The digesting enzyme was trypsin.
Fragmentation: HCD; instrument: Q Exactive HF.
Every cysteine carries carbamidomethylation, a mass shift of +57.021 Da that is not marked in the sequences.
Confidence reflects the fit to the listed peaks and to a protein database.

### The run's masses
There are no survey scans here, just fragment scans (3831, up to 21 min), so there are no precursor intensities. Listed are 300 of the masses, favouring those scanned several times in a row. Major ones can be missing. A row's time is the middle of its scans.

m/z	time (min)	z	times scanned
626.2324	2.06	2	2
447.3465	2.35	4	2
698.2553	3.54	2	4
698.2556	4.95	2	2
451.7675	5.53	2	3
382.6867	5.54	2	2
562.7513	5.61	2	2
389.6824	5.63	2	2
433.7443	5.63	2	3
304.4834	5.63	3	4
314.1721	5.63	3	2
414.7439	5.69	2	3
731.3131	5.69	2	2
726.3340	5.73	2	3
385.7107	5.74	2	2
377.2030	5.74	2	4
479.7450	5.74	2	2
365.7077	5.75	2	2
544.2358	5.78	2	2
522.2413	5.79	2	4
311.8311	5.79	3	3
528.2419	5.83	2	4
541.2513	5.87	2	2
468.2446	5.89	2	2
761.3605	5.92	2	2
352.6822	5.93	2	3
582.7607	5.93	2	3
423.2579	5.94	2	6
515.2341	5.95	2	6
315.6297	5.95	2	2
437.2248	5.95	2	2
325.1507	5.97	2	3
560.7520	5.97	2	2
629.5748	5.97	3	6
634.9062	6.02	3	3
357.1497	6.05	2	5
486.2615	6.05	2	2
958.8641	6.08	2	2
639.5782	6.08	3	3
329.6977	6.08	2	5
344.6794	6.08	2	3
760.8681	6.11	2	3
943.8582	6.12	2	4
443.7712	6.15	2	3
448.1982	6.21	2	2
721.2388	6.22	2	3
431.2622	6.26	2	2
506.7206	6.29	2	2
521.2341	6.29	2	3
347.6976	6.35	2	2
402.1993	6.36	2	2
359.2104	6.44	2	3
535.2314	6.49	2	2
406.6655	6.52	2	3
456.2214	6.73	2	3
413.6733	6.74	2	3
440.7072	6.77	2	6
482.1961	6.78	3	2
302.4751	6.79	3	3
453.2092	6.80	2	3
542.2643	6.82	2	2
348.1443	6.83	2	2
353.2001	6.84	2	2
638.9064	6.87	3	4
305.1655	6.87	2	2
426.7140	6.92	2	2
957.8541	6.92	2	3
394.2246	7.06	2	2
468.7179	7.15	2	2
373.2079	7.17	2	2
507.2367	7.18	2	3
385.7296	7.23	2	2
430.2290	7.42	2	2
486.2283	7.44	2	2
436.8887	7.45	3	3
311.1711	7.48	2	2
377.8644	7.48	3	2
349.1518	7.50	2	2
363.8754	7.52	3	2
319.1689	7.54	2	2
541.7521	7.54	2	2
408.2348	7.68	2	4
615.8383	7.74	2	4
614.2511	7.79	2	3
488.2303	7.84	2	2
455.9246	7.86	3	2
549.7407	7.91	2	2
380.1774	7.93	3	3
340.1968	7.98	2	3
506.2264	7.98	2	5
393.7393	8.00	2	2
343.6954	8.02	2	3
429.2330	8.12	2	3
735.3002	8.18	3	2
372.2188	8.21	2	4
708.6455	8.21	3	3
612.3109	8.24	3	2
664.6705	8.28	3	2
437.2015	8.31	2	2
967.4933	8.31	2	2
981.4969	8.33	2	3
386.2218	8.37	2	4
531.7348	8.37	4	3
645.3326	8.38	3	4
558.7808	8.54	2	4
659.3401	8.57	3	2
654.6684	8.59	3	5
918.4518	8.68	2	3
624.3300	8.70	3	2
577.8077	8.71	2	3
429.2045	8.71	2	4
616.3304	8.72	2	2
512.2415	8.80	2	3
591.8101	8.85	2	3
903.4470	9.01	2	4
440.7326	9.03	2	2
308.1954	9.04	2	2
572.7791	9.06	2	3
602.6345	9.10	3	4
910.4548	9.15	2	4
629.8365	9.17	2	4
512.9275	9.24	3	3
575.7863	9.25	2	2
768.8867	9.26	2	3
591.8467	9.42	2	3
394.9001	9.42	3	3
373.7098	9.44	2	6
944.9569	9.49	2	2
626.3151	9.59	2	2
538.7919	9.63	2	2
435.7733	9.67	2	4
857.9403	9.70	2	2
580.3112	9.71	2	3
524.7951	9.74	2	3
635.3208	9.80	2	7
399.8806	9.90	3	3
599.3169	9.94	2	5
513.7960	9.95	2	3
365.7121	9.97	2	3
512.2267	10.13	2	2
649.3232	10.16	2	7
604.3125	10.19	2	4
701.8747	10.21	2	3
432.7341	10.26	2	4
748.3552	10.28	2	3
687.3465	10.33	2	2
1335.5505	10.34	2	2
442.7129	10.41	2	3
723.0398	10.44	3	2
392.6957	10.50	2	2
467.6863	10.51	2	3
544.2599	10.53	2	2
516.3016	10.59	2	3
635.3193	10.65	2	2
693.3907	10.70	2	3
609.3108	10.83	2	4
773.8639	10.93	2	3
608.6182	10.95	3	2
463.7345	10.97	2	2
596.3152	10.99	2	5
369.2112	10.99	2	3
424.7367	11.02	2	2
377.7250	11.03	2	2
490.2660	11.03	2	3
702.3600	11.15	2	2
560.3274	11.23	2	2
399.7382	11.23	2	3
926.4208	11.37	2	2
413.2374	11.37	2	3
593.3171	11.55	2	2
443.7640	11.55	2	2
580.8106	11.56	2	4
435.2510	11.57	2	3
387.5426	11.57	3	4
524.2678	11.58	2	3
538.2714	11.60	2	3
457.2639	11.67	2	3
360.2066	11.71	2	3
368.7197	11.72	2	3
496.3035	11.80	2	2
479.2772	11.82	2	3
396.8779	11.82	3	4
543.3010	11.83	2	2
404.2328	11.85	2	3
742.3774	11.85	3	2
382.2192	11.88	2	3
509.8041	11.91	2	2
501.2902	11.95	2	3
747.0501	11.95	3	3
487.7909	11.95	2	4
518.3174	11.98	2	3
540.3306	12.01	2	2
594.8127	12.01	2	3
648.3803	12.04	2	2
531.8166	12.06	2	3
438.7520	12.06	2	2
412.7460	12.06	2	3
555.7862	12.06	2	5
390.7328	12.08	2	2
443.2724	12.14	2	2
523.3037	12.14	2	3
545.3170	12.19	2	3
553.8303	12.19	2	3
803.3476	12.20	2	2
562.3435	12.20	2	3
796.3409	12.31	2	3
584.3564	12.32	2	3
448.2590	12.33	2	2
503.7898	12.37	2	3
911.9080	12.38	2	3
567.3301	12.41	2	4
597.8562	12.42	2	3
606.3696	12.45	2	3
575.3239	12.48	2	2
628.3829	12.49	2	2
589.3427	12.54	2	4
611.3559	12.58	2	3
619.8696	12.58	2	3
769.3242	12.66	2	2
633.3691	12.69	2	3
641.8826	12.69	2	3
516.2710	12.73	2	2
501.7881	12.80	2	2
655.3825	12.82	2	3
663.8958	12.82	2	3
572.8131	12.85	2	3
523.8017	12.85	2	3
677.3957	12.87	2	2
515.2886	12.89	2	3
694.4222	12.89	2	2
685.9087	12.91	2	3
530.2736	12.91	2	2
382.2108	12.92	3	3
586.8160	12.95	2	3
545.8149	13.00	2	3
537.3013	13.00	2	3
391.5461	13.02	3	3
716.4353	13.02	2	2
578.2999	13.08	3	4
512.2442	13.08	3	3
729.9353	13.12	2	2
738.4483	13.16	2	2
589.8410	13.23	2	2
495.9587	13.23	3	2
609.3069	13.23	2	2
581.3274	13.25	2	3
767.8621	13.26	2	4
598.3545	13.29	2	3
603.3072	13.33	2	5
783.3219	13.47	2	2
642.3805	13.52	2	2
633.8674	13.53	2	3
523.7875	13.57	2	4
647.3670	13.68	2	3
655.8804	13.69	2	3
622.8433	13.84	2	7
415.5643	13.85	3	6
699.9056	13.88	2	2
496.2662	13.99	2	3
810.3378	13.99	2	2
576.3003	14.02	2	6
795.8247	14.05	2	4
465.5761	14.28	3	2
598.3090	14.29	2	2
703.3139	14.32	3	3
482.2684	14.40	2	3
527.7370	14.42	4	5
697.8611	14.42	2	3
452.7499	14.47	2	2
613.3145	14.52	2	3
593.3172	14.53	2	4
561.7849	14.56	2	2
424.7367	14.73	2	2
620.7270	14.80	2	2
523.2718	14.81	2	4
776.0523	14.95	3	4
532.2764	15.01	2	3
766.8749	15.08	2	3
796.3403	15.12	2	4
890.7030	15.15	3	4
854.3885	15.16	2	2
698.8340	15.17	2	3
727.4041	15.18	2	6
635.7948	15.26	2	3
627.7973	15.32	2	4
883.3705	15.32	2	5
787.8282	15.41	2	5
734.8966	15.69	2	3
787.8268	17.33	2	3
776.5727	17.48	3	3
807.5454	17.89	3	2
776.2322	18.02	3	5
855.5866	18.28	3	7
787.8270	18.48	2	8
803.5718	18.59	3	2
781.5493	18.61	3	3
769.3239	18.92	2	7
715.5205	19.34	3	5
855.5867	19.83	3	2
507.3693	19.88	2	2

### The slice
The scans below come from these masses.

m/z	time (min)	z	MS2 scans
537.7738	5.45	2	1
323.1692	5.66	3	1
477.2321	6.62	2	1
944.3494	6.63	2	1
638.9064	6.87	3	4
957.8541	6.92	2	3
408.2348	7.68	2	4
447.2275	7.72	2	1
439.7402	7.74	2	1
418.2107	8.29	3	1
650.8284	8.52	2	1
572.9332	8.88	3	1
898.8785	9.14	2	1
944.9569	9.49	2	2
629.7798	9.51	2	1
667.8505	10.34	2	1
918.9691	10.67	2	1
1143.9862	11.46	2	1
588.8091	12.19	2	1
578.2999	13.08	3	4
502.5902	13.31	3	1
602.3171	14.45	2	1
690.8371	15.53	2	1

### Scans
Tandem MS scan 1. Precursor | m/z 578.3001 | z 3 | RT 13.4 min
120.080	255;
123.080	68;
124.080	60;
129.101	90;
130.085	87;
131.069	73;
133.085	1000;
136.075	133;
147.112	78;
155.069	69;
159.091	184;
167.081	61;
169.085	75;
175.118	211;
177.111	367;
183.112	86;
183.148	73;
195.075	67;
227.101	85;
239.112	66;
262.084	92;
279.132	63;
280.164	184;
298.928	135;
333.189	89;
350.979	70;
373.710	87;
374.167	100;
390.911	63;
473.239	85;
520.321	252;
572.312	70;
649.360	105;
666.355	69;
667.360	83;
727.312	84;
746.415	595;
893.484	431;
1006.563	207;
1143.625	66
Matches: {"INM(+15.99)NTHIFPEFVVR": 0.99}
Interpreted peaks: immonium F = 120.080, y1 = 175.118, y6++ = 373.710, int. FPE = 374.167, int. PEFV = 473.239, y4 = 520.321, y9++ = 572.312, y5 = 649.360, b6 = 727.312, y6 = 746.415, y7 = 893.484, y8 = 1006.563, y9 = 1143.625

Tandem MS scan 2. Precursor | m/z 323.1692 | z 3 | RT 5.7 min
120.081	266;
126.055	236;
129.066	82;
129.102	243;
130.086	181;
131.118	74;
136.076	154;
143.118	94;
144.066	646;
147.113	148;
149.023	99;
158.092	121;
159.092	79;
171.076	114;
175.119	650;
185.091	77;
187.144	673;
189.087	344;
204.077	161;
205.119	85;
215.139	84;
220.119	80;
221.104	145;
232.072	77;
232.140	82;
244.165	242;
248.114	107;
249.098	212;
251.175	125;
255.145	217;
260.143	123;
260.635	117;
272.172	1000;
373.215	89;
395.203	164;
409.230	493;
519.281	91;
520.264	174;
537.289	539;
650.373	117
Matches: {"DTTLQHPR": 0.99}
Interpreted peaks: y1-NH3 = 158.092, y1 = 175.119, int. TL-CO = 187.144, a2 = 189.087, y3++ = 205.119, int. TL = 215.139, y2-NH3 = 255.145, y4-NH3++ = 260.635, y2 = 272.172, y3 = 409.230, y4-H2O = 519.281, y4-NH3 = 520.264, y4 = 537.289, y5 = 650.373

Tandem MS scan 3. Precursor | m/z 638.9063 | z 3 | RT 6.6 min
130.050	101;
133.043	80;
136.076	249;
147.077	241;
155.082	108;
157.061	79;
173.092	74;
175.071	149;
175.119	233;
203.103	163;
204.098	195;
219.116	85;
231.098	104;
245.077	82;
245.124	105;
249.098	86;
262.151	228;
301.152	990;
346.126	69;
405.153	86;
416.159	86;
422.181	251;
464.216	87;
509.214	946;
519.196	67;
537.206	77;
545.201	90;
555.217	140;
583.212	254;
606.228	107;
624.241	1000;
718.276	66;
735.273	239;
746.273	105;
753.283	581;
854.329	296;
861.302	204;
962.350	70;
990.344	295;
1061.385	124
Matches: not identified

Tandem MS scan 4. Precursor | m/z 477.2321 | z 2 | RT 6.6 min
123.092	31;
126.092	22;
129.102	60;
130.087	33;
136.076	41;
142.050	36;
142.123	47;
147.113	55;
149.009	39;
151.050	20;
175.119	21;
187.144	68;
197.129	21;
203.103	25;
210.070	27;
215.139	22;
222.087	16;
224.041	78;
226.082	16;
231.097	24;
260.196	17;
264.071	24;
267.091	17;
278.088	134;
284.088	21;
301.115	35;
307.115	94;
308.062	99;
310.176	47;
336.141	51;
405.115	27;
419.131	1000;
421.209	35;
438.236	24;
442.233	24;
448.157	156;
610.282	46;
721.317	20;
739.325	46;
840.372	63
Matches: {"ITEGDQYK": 0.99}
Interpreted peaks: y1-H2O = 129.102, y1-NH3 = 130.087, immonium Y = 136.076, y1 = 147.113, a2 = 187.144, b2-H2O = 197.129, b2 = 215.139, y2 = 310.176, y3-NH3 = 421.209, y3 = 438.236, y5 = 610.282, y6-H2O = 721.317, y6 = 739.325, y7 = 840.372

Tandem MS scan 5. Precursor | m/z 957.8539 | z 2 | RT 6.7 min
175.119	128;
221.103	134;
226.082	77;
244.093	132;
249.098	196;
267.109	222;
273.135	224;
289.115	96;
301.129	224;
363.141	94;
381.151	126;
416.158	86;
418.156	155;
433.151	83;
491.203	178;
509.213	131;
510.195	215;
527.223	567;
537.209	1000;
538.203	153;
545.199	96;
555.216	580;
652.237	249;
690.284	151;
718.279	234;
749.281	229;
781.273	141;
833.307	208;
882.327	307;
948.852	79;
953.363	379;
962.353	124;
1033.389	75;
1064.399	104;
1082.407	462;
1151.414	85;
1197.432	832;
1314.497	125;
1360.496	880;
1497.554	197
Matches: {"SSNEHYDEATEDSCS(+27.99)R": 0.70, "SSNEHYDEATEDS(+27.99)CSR": 0.15}
Positional isomers that this scan does not fully resolve.
Interpreted peaks (best match): y1 = 175.119, int. NE-H2O = 226.082, int. NE = 244.093, int. EH-H2O = 249.098, int. EH = 267.109, int. HY-CO = 273.135, b3 = 289.115, int. HY = 301.129, int. NEH-H2O = 363.141, int. NEH = 381.151, int. HYD = 416.158, b4 = 418.156, y3-NH3 = 433.151, a5 = 527.223, y4 = 537.209, int. EHYD = 545.199, b5 = 555.216, y5 = 652.237, a6 = 690.284, b6 = 718.279, y12++ = 749.281, y6 = 781.273, b7 = 833.307, y7 = 882.327, precursor-H2O++ = 948.852, y8 = 953.363, b8 = 962.353, b9 = 1033.389, y9-H2O = 1064.399, y9 = 1082.407, y10 = 1197.432, y11 = 1360.496, y12 = 1497.554

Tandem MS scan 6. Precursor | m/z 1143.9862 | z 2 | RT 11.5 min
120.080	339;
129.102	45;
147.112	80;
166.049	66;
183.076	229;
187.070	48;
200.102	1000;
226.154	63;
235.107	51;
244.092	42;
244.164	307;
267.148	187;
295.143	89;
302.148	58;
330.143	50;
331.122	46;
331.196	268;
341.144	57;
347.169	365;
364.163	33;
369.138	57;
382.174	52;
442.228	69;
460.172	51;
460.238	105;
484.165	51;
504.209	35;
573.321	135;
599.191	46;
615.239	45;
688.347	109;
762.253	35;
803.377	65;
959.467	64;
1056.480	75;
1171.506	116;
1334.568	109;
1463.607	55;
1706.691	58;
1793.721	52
Matches: {"AQFFSGGEEYDN(-17.03)GVDDIESPK": 0.75}
Interpreted peaks: immonium F = 120.080, y1-H2O = 129.102, y1 = 147.112, b2-NH3 = 183.076, int. GE = 187.070, b2 = 200.102, y2-H2O = 226.154, int. FS = 235.107, int. GGE = 244.092, y2 = 244.164, int. FF-CO = 267.148, int. FF = 295.143, b3-NH3 = 330.143, int. SGGE = 331.122, y3 = 331.196, b3 = 347.169, int. FFS-H2O = 364.163, int. DN(-17.03)GV = 369.138, int. FFS = 382.174, y4-H2O = 442.228, y4 = 460.238, y5 = 573.321, y6 = 688.347, y7 = 803.377, y9 = 959.467, y10 = 1056.480, y11 = 1171.506, y12 = 1334.568, y13 = 1463.607, y16 = 1706.691, y17 = 1793.721

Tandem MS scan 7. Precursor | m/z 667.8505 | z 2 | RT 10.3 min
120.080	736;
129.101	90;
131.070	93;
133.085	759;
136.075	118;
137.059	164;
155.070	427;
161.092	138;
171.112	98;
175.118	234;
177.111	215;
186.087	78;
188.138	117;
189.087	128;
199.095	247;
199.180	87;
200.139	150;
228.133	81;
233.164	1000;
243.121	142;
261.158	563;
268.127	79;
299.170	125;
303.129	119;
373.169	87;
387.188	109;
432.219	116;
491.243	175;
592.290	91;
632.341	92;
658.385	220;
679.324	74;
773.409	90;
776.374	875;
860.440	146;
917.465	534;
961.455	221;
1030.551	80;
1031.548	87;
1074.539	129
Matches: {"FLLGQPSTSQEK": 0.99}
Interpreted peaks: immonium F = 120.080, y1-H2O = 129.101, int. ST-CO = 161.092, int. LG = 171.112, int. GQ = 186.087, int. ST = 189.087, a2 = 233.164, b2 = 261.158, int. LGQ = 299.170, int. PSTS = 373.169, y3-NH3 = 387.188, y4 = 491.243, y5 = 592.290, y6 = 679.324, y7 = 776.374, y9 = 961.455, y10 = 1074.539

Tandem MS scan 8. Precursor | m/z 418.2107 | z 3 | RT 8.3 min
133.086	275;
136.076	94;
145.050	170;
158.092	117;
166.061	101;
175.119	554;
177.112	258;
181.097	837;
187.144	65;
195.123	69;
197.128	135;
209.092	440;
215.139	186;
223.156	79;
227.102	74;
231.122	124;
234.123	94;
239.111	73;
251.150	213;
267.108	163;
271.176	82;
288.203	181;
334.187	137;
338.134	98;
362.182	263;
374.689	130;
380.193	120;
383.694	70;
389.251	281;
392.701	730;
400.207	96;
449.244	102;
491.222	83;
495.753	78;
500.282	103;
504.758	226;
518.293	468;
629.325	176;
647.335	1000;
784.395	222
Matches: {"EPELHEETLR": 0.99}
Interpreted peaks: y1-NH3 = 158.092, y1 = 175.119, int. TL-CO = 187.144, int. TL-H2O = 197.128, b2-H2O = 209.092, int. TL = 215.139, int. LH-CO = 223.156, b2 = 227.102, int. LH = 251.150, int. HE = 267.108, y2-NH3 = 271.176, y2 = 288.203, b3-H2O = 338.134, int. ELH-H2O = 362.182, int. ELH = 380.193, y6-H2O++ = 383.694, y3 = 389.251, y6++ = 392.701, y7++ = 449.244, y4-H2O = 500.282, y8-H2O++ = 504.758, y4 = 518.293, y5-H2O = 629.325, y5 = 647.335, y6 = 784.395

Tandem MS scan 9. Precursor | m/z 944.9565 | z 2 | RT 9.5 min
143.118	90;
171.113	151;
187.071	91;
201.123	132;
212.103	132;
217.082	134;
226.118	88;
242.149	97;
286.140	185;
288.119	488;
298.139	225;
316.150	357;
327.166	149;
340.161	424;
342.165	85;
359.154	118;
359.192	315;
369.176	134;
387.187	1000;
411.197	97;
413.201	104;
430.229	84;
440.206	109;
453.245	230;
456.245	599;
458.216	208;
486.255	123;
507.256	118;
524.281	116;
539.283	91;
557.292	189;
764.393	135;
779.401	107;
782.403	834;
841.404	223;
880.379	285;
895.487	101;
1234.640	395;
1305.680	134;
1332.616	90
Matches: {"VTDAVAPNQLPQTPT(+79.97)EK": 0.85}
Interpreted peaks: int. AV-CO = 143.118, int. AV = 171.113, int. DA = 187.071, b2 = 201.123, int. PN = 212.103, int. TD = 217.082, int. PQ = 226.118, int. QL = 242.149, int. DAV = 286.140, int. TDA = 288.119, b3-H2O = 298.139, b3 = 316.150, int. PQT = 327.166, int. PNQ = 340.161, y3-H3PO4 = 359.192, b4-H2O = 369.176, b4 = 387.187, int. APNQ = 411.197, int. PNQL = 453.245, y4-H3PO4 = 456.245, b5 = 486.255, b6-H2O = 539.283, b6 = 557.292, y7-H3PO4 = 782.403, y7 = 880.379, y8-H3PO4 = 895.487, b12 = 1234.640, y12-H3PO4 = 1305.680, y11 = 1332.616

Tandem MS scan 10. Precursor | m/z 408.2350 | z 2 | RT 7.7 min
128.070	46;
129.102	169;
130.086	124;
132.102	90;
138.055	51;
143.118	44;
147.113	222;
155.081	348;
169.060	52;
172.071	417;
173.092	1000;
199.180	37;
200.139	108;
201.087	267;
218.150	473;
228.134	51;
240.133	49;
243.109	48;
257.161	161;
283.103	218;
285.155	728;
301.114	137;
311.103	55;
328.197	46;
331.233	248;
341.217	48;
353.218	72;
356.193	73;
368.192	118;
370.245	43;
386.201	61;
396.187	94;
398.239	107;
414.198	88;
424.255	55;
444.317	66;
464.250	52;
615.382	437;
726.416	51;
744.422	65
Matches: {"AEGNLIAK": 0.99}
Interpreted peaks: y1-H2O = 129.102, y1-NH3 = 130.086, y1 = 147.113, int. GN = 172.071, a2 = 173.092, y2-H2O = 200.139, b2 = 201.087, y2 = 218.150, int. NL = 228.134, int. EGN-H2O = 283.103, int. GNL = 285.155, int. EGN = 301.114, y3 = 331.233, int. NLI = 341.217, int. GNLI = 398.239, int. EGNL = 414.198, y4 = 444.317, y6 = 615.382, y7-H2O = 726.416, y7 = 744.422

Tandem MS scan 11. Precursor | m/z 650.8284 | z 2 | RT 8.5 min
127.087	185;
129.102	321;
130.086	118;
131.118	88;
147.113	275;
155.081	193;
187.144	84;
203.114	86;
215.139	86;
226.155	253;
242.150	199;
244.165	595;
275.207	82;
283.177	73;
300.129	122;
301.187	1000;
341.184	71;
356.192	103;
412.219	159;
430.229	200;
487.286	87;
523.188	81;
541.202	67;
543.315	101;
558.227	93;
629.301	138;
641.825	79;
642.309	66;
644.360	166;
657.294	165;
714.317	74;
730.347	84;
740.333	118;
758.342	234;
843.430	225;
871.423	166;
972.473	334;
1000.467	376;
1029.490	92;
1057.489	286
Matches: {"(+27.99)-RDNSGVTLEGPK": 0.85}
Interpreted peaks: int. GP-CO = 127.087, y1-H2O = 129.102, y1-NH3 = 130.086, y1 = 147.113, int. GP = 155.081, int. TL-CO = 187.144, int. TL = 215.139, y2-H2O = 226.155, y2 = 244.165, y3-H2O = 283.177, b2 = 300.129, y3 = 301.187, y4-H2O = 412.219, y4 = 430.229, b5-NH3 = 541.202, y5 = 543.315, b5 = 558.227, a6 = 629.301, precursor-H2O++ = 641.825, precursor-NH3++ = 642.309, y6 = 644.360, b6 = 657.294, a7 = 730.347, b7-H2O = 740.333, b7 = 758.342, a8 = 843.430, b8 = 871.423, a9 = 972.473, b9 = 1000.467, a10 = 1029.490, b10 = 1057.489

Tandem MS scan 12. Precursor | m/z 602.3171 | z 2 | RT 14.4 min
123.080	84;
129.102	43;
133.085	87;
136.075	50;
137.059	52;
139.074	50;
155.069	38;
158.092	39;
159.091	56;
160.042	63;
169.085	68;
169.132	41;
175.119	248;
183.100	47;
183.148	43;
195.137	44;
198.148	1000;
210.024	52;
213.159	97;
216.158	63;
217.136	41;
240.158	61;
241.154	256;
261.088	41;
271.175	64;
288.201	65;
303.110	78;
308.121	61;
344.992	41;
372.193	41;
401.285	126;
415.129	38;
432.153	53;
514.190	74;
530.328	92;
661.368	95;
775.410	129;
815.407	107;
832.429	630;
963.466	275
Matches: {"(+27.99)-VIMGNMELLR": 0.85}
Interpreted peaks: y1-NH3 = 158.092, y1 = 175.119, a2 = 213.159, b2 = 241.154, int. ME = 261.088, y2-NH3 = 271.175, y2 = 288.201, int. MGN = 303.110, b3 = 372.193, y3 = 401.285, int. GNME = 432.153, y4 = 530.328, y5 = 661.368, y6 = 775.410, y7-NH3 = 815.407, y7 = 832.429, y8 = 963.466

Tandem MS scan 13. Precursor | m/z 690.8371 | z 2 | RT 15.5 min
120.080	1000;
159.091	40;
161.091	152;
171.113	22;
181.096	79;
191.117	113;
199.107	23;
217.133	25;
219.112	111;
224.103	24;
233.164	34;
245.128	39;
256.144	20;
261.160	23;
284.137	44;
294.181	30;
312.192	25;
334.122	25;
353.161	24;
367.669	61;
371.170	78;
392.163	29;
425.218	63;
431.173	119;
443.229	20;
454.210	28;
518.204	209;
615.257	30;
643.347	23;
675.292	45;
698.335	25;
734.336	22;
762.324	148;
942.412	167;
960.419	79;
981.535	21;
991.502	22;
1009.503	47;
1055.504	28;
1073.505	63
Matches: {"SPWM(+15.99)PFPTLFAA": 0.99}
Interpreted peaks: immonium F = 120.080, immonium W = 159.091, y2 = 161.091, int. PT-CO = 171.113, int. PT-H2O = 181.096, int. FA-CO = 191.117, int. PT = 199.107, int. PF-CO = 217.133, int. FA = 219.112, int. LF-CO = 233.164, int. PF = 245.128, int. PW-CO = 256.144, int. LF = 261.160, int. PW = 284.137, int. PTL-H2O = 294.181, int. PTL = 312.192, int. WM(+15.99) = 334.122, b3-H2O = 353.161, b3 = 371.170, int. M(+15.99)PF = 392.163, int. PWM(+15.99) = 431.173, int. PFPT = 443.229, b4-CH4SO = 454.210, b4 = 518.204, b5 = 615.257, int. PWM(+15.99)PF = 675.292, b6 = 762.324, b8-H2O = 942.412, b8 = 960.419, b9-CH4SO = 1009.503, b9-H2O = 1055.504, b9 = 1073.505

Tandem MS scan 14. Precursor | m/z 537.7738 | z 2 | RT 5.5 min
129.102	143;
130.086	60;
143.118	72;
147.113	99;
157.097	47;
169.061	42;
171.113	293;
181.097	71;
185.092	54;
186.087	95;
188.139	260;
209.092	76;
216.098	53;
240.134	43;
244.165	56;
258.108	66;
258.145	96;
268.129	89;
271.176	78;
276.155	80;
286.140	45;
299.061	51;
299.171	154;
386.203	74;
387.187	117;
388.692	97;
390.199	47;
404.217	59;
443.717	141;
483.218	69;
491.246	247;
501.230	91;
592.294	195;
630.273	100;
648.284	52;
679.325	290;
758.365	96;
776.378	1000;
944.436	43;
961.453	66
Compared with scan 7, this peptide measures about 260.15 Da lighter. Recurring here: scan 7's y4, y5, y6, y7 and y9.
Matches: {"LGQPSTSQEK": 0.99}
Interpreted peaks: y1-H2O = 129.102, y1-NH3 = 130.086, a2 = 143.118, y1 = 147.113, int. PS-CO = 157.097, b2 = 171.113, int. PS = 185.092, int. GQ = 186.087, int. SQ = 216.098, int. QE = 258.108, y2-H2O = 258.145, int. PST-H2O = 268.129, a3 = 271.176, y2 = 276.155, int. PST = 286.140, b3 = 299.171, y3-H2O = 386.203, y3-NH3 = 387.187, y7++ = 388.692, y3 = 404.217, y8-H2O++ = 443.717, y4 = 491.246, int. PSTSQ = 501.230, y5 = 592.294, int. PSTSQE = 630.273, y6 = 679.325, y7-H2O = 758.365, y7 = 776.378, y9-NH3 = 944.436, y9 = 961.453

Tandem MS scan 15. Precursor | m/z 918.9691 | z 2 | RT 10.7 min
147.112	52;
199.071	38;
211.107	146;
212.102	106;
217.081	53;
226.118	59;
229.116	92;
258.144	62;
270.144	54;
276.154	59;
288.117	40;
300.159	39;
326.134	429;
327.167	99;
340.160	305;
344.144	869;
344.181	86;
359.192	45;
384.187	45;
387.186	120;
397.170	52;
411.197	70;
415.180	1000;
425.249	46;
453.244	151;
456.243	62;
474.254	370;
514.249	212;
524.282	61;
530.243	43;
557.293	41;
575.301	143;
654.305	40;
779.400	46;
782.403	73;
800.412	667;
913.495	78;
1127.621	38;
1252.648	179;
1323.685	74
Matches: {"(+27.99)-VTDAVAPNQLPQTPTEK": 0.90}
Interpreted peaks: y1 = 147.112, int. TD-H2O = 199.071, b2-H2O = 211.107, int. PN = 212.102, int. TD = 217.081, int. PQ = 226.118, b2 = 229.116, y2-H2O = 258.144, y2 = 276.154, int. TDA = 288.117, b3-H2O = 326.134, int. PQT = 327.167, int. PNQ = 340.160, b3 = 344.144, y3-H2O = 359.192, a4 = 387.186, b4-H2O = 397.170, int. APNQ = 411.197, b4 = 415.180, int. PNQL = 453.244, y4-H2O = 456.243, y4 = 474.254, b5 = 514.249, y5-H2O = 557.293, y5 = 575.301, int. PQTPTE = 654.305, y7-H2O = 782.403, y7 = 800.412, y8 = 913.495, y11 = 1252.648, y12 = 1323.685

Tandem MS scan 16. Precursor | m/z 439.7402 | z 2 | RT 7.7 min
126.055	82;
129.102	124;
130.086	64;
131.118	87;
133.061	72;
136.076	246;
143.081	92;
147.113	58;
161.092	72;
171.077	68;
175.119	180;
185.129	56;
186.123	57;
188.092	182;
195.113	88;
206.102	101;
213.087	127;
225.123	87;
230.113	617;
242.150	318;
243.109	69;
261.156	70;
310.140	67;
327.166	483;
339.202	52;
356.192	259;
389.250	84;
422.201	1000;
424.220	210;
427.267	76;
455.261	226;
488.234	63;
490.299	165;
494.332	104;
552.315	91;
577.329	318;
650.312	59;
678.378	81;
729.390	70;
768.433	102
Matches: {"LQNVPPPN": 0.99}
Interpreted peaks: y1 = 133.061, int. PP = 195.113, y2-NH3 = 213.087, b2-NH3 = 225.123, y2 = 230.113, b2 = 242.150, int. QN = 243.109, y3-NH3 = 310.140, y3 = 327.166, b3 = 356.192, y4 = 424.220, a4 = 427.267, b4 = 455.261, b5 = 552.315, b7-NH3 = 729.390

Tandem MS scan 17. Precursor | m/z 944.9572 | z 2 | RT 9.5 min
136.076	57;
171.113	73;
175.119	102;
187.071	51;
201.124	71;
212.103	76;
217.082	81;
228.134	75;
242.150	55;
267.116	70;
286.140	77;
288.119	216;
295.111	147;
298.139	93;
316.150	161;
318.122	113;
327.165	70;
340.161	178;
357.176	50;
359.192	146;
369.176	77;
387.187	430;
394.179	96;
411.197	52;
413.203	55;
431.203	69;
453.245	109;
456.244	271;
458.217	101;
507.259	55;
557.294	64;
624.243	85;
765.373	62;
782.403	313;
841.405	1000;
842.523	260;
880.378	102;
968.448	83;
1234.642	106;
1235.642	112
The same precursor as scan 9 and at about the same time. Shared peaks include scan 9's b2, b3, b4, b6, b12 and y7.
Matches: {"VTDAVAPNQLPQTPT(+79.97)EK": 0.80, "VTDAVAPNQLPQT(+79.97)PTEK": 0.10}
Positional isomers that this scan does not fully resolve.
Interpreted peaks (best match): b2 = 201.124, int. AVA = 242.150, int. DAV = 286.140, int. TDA = 288.119, b3-H2O = 298.139, b3 = 316.150, int. PQT = 327.165, int. PNQ = 340.161, int. DAVA = 357.176, y3-H3PO4 = 359.192, b4-H2O = 369.176, b4 = 387.187, int. APNQ = 411.197, int. PNQL = 453.245, y4-H3PO4 = 456.244, b6 = 557.294, y7-H3PO4 = 782.403, y7 = 880.378, b12 = 1234.642, b12 13C = 1235.642

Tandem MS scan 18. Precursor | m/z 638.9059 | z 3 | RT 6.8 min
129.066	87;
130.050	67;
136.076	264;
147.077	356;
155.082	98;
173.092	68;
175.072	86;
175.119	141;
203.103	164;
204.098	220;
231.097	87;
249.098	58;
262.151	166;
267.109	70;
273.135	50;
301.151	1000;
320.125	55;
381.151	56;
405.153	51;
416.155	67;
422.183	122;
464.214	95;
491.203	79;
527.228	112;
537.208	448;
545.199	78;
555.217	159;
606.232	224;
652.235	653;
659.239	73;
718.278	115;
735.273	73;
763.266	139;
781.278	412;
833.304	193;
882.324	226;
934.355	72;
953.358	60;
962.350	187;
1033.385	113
Matches: {"SSNEHYDEATEDS(+27.99)CSR": 0.90}
Interpreted peaks: immonium Y = 136.076, a2 = 147.077, int. AT-H2O = 155.082, int. AT = 173.092, b2 = 175.072, y1 = 175.119, int. TE-CO = 203.103, int. TE = 231.097, int. EH-H2O = 249.098, y2 = 262.151, int. EH = 267.109, int. NEH = 381.151, y3-NH3 = 405.153, int. HYD = 416.155, y3 = 422.183, y4 = 537.208, int. EHYD = 545.199, b5 = 555.217, y5 = 652.235, b6 = 718.278, y6-H2O = 763.266, y6 = 781.278, b7 = 833.304, y7 = 882.324, a8 = 934.355, y8 = 953.358, b8 = 962.350, b9 = 1033.385

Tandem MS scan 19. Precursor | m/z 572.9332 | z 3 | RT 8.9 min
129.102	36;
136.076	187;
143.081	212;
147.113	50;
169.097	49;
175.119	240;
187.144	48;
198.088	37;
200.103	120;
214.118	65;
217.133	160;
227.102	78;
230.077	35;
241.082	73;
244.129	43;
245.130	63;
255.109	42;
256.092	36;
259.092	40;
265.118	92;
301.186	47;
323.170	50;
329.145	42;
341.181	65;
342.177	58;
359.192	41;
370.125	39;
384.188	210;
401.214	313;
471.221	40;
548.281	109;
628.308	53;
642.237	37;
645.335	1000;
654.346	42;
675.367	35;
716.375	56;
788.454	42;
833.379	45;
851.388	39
Matches: {"AAAQEEEGNTAPFPER": 0.99}
Interpreted peaks: b2 = 143.081, int. AP = 169.097, y1 = 175.119, int. AQ = 200.103, b3 = 214.118, int. PF-CO = 217.133, int. PE = 227.102, int. EE-H2O = 241.082, int. PF = 245.130, int. EE = 259.092, y5++ = 323.170, int. AQE = 329.145, b4 = 342.177, y3-NH3 = 384.188, y3 = 401.214, b5 = 471.221, y4 = 548.281, y5-NH3 = 628.308, y5 = 645.335, y6 = 716.375

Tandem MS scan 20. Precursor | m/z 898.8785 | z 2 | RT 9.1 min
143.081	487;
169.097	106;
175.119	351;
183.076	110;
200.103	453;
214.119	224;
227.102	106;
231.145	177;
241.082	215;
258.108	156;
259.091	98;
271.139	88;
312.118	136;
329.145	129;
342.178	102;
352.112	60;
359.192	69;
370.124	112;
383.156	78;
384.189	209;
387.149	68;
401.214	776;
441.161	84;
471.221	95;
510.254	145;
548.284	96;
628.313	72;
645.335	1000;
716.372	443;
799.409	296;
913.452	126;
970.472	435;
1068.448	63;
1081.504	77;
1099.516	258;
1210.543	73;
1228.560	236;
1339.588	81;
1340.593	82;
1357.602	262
Relative to scan 19, the neutral mass is about 79.96 Da heavier. The peaks in common include that scan's b3, b4, b5, y1, y3, y4, y5 and y6.
Matches: {"AAAQEEEGNT(+79.97)APFPER": 0.98}
Interpreted peaks: b2 = 143.081, int. AP = 169.097, y1 = 175.119, int. AQ = 200.103, b3 = 214.119, int. PE = 227.102, int. EE-H2O = 241.082, int. QE = 258.108, int. EE = 259.091, int. AAQ = 271.139, int. AQE = 329.145, b4 = 342.178, y3-NH3 = 384.189, int. QEE = 387.149, y3 = 401.214, b5 = 471.221, y4 = 548.284, y5-NH3 = 628.313, y5 = 645.335, y6 = 716.372, y7-H3PO4 = 799.409, y8-H3PO4 = 913.452, y9-H3PO4 = 970.472, y9 = 1068.448, y10-H3PO4 = 1099.516, y11-H3PO4 = 1228.560, y12-H3PO4 = 1357.602

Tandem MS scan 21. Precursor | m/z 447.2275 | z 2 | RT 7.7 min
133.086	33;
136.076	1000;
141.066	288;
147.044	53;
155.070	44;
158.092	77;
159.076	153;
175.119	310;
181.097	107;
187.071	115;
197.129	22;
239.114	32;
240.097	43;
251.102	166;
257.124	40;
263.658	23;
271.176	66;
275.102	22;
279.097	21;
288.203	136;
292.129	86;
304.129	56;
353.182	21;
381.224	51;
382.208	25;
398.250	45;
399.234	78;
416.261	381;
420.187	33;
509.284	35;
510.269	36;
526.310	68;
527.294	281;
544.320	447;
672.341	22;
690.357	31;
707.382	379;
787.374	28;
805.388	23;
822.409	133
Matches: {"ADYQQLR": 0.99}
Interpreted peaks: immonium Y = 136.076, y1-NH3 = 158.092, a2 = 159.076, y1 = 175.119, b2 = 187.071, int. DY-CO = 251.102, int. QQ = 257.124, y2-NH3 = 271.176, int. DY = 279.097, y2 = 288.203, int. YQ = 292.129, y3-H2O = 398.250, y3-NH3 = 399.234, y3 = 416.261, int. YQQ = 420.187, y4-H2O = 526.310, y4-NH3 = 527.294, y4 = 544.320, y5-NH3 = 690.357, y5 = 707.382, y6-NH3 = 805.388, y6 = 822.409

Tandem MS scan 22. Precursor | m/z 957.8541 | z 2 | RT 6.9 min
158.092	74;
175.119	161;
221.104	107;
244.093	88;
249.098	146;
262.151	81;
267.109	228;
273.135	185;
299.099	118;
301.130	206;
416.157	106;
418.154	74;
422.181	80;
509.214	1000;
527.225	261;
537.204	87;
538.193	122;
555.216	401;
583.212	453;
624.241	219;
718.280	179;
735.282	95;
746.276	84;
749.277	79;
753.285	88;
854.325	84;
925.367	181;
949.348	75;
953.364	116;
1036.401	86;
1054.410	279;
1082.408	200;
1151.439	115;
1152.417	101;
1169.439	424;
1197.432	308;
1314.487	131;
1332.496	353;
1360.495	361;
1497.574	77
Same neutral mass as scan 18, at another charge and at about the same time. A modification may sit on another residue here, which would move the fragments between the two sites. Shared peaks include scan 18's y1, y2 and y3.
Matches: {"(+27.99)-SSNEHYDEATEDSCSR": 0.70, "SS(+27.99)NEHYDEATEDSCSR": 0.05, "S(+27.99)SNEHYDEATEDSCSR": 0.05}
Positional isomers that this scan does not fully resolve.
Interpreted peaks (best match): y1-NH3 = 158.092, y1 = 175.119, int. NE = 244.093, int. EH-H2O = 249.098, y2 = 262.151, int. EH = 267.109, int. HY-CO = 273.135, b3-H2O = 299.099, int. HY = 301.130, int. HYD = 416.157, y3 = 422.181, y4 = 509.214, a5 = 555.216, b5 = 583.212, y5 = 624.241, a6 = 718.280, y12++ = 735.282, b6 = 746.276, y6 = 753.285, y7 = 854.325, y8 = 925.367, precursor-NH3++ = 949.348, y9-H2O = 1036.401, y9 = 1054.410, y10-NH3 = 1152.417, y10 = 1169.439, y11-H2O = 1314.487, y11 = 1332.496

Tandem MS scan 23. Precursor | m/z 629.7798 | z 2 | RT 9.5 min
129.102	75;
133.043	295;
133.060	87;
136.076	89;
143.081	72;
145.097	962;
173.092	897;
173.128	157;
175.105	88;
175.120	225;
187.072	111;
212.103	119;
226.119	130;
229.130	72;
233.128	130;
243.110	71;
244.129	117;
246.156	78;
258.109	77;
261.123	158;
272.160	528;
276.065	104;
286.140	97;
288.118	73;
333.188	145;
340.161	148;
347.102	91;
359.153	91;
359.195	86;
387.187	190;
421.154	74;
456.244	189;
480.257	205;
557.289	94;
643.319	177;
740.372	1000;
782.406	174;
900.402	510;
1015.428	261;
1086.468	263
Matches: {"TAADCPYFSAR": 0.99}
Interpreted peaks: immonium C(cam) = 133.043, immonium Y = 136.076, int. AA = 143.081, a2 = 145.097, b2 = 173.092, y1 = 175.120, int. AD = 187.072, b3-H2O = 226.119, y2-NH3 = 229.130, int. PY-CO = 233.128, b3 = 244.129, y2 = 246.156, int. AAD = 258.109, int. PY = 261.123, int. DC = 276.065, y3 = 333.188, int. ADC = 347.102, b4 = 359.153, int. CPY = 421.154, y4 = 480.257, y5 = 643.319, y6 = 740.372, y7 = 900.402, y8 = 1015.428, y9 = 1086.468

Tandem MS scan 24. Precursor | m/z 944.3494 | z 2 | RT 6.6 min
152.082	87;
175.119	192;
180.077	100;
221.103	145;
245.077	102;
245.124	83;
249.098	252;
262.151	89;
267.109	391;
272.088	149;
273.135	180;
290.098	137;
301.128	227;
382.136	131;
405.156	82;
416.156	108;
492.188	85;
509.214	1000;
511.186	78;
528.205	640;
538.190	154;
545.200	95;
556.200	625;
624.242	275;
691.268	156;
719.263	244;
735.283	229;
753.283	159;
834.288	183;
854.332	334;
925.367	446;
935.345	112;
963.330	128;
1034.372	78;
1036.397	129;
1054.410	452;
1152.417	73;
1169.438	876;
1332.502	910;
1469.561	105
Matches: {"SSN(+0.98)EHYDEATEDSCSR": 0.95}
Interpreted peaks: y1 = 175.119, int. N(+0.98)E = 245.077, y2-NH3 = 245.124, int. EH-H2O = 249.098, y2 = 262.151, int. EH = 267.109, b3-H2O = 272.088, int. HY-CO = 273.135, b3 = 290.098, int. HY = 301.128, int. N(+0.98)EH = 382.136, y3-NH3 = 405.156, int. HYD = 416.156, y4-NH3 = 492.188, y4 = 509.214, a5 = 528.205, b5-H2O = 538.190, int. N(+0.98)EHY = 545.200, b5 = 556.200, y5 = 624.242, a6 = 691.268, b6 = 719.263, y12++ = 735.283, y6 = 753.283, b7 = 834.288, y7 = 854.332, y8 = 925.367, precursor-H2O++ = 935.345, b8 = 963.330, b9 = 1034.372, y9-H2O = 1036.397, y9 = 1054.410, y10-NH3 = 1152.417, y10 = 1169.438, y11 = 1332.502, y12 = 1469.561

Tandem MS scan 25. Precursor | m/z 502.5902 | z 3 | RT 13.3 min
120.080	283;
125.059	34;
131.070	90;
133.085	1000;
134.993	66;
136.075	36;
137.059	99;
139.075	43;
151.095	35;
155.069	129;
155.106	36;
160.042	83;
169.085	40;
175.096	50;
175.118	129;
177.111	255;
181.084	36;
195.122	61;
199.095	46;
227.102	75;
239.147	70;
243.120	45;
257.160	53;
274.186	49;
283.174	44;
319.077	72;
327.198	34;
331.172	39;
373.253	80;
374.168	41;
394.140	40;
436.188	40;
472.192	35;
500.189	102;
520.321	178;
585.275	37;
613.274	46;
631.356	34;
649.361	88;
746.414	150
Compared with scan 1, the neutral mass is about 227.13 Da lighter. Shared peaks include that scan's y1, y4, y5 and y6. Shifted by that mass: scan 1's b6 to 500.189 (b4 here).
Matches: {"M(+15.99)NTHIFPEFVVR": 0.98}
Interpreted peaks: immonium F = 120.080, y1 = 175.118, y2-NH3 = 257.160, y2 = 274.186, y3 = 373.253, int. FPE = 374.168, b4-CH4SO = 436.188, a4 = 472.192, b4 = 500.189, y4 = 520.321, a5 = 585.275, b5 = 613.274, y5-H2O = 631.356, y5 = 649.361, y6 = 746.414

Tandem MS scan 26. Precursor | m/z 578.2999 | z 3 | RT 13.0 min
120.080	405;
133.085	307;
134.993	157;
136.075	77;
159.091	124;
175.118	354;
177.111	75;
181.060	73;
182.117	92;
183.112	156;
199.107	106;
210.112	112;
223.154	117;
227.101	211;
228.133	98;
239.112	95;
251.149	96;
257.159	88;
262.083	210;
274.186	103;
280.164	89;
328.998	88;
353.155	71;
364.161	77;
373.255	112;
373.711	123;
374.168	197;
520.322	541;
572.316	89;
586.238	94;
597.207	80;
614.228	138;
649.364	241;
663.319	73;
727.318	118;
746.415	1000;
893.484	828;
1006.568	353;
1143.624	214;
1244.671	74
Same precursor as scan 1 and at about the same time. The peaks in common include scan 1's y4, y5, y6, y6++, y7, y8, y9 and y9++.
Matches: {"INM(+15.99)NTHIFPEFVVR": 0.99}
Interpreted peaks: immonium F = 120.080, y1 = 175.118, int. PE-CO = 199.107, int. HI-CO = 223.154, int. PE = 227.101, b2 = 228.133, int. TH = 239.112, int. HI = 251.149, y2-NH3 = 257.159, int. NM(+15.99) = 262.083, y2 = 274.186, int. NTH = 353.155, b6++ = 364.161, y3 = 373.255, y6++ = 373.711, int. FPE = 374.168, y4 = 520.322, y9++ = 572.316, y5 = 649.364, b6-CH4SO = 663.319, b6 = 727.318, y6 = 746.415, y7 = 893.484, y8 = 1006.568, y9 = 1143.624, y10 = 1244.671

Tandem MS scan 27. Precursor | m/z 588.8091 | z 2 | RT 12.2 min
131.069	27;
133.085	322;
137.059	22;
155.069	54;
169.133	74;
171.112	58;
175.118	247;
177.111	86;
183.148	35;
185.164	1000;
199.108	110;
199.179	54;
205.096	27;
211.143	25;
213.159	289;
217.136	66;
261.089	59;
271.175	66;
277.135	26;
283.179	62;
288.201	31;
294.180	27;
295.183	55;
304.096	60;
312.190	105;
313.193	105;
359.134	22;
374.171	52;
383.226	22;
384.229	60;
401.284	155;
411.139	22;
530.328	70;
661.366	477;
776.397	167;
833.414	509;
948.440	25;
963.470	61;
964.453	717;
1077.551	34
Compared with scan 12, this peptide measures about 27.02 Da lighter. Recurring here: that scan's y1, y2, y3, y4 and y5.
Matches: {"VIMGN(+0.98)MELLR": 0.99}
Interpreted peaks: y1 = 175.118, a2 = 185.164, b2 = 213.159, int. ME = 261.089, y2-NH3 = 271.175, y2 = 288.201, int. MGN(+0.98) = 304.096, int. MEL = 374.171, y3 = 401.284, y4 = 530.328, y5 = 661.366, y6 = 776.397, y7 = 833.414, y8 = 964.453

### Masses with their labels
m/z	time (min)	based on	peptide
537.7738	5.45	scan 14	LGQPSTSQEK
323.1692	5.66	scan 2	DTTLQHPR
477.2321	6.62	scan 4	ITEGDQYK
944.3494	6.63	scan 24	SSN(+0.98)EHYDEATEDSCSR
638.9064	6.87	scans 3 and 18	SSNEHYDEATEDS(+27.99)CSR
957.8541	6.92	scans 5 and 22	SSNEHYDEATEDSCS(+27.99)R (site uncertain)
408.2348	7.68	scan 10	AEGNLIAK
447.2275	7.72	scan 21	ADYQQLR
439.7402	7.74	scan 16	LQNVPPPN
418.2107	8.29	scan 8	EPELHEETLR
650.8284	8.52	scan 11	(+27.99)-RDNSGVTLEGPK
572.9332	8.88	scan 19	AAAQEEEGNTAPFPER
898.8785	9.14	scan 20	AAAQEEEGNT(+79.97)APFPER
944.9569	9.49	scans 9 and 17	VTDAVAPNQLPQTPT(+79.97)EK
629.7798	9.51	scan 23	TAADCPYFSAR
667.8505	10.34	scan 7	FLLGQPSTSQEK
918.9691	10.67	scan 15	(+27.99)-VTDAVAPNQLPQTPTEK
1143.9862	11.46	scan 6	AQFFSGGEEYDN(-17.03)GVDDIESPK (uncertain)
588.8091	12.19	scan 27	VIMGN(+0.98)MELLR
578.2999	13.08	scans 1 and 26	INM(+15.99)NTHIFPEFVVR
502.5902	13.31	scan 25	M(+15.99)NTHIFPEFVVR
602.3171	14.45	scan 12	(+27.99)-VIMGNMELLR
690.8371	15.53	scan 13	SPWM(+15.99)PFPTLFAA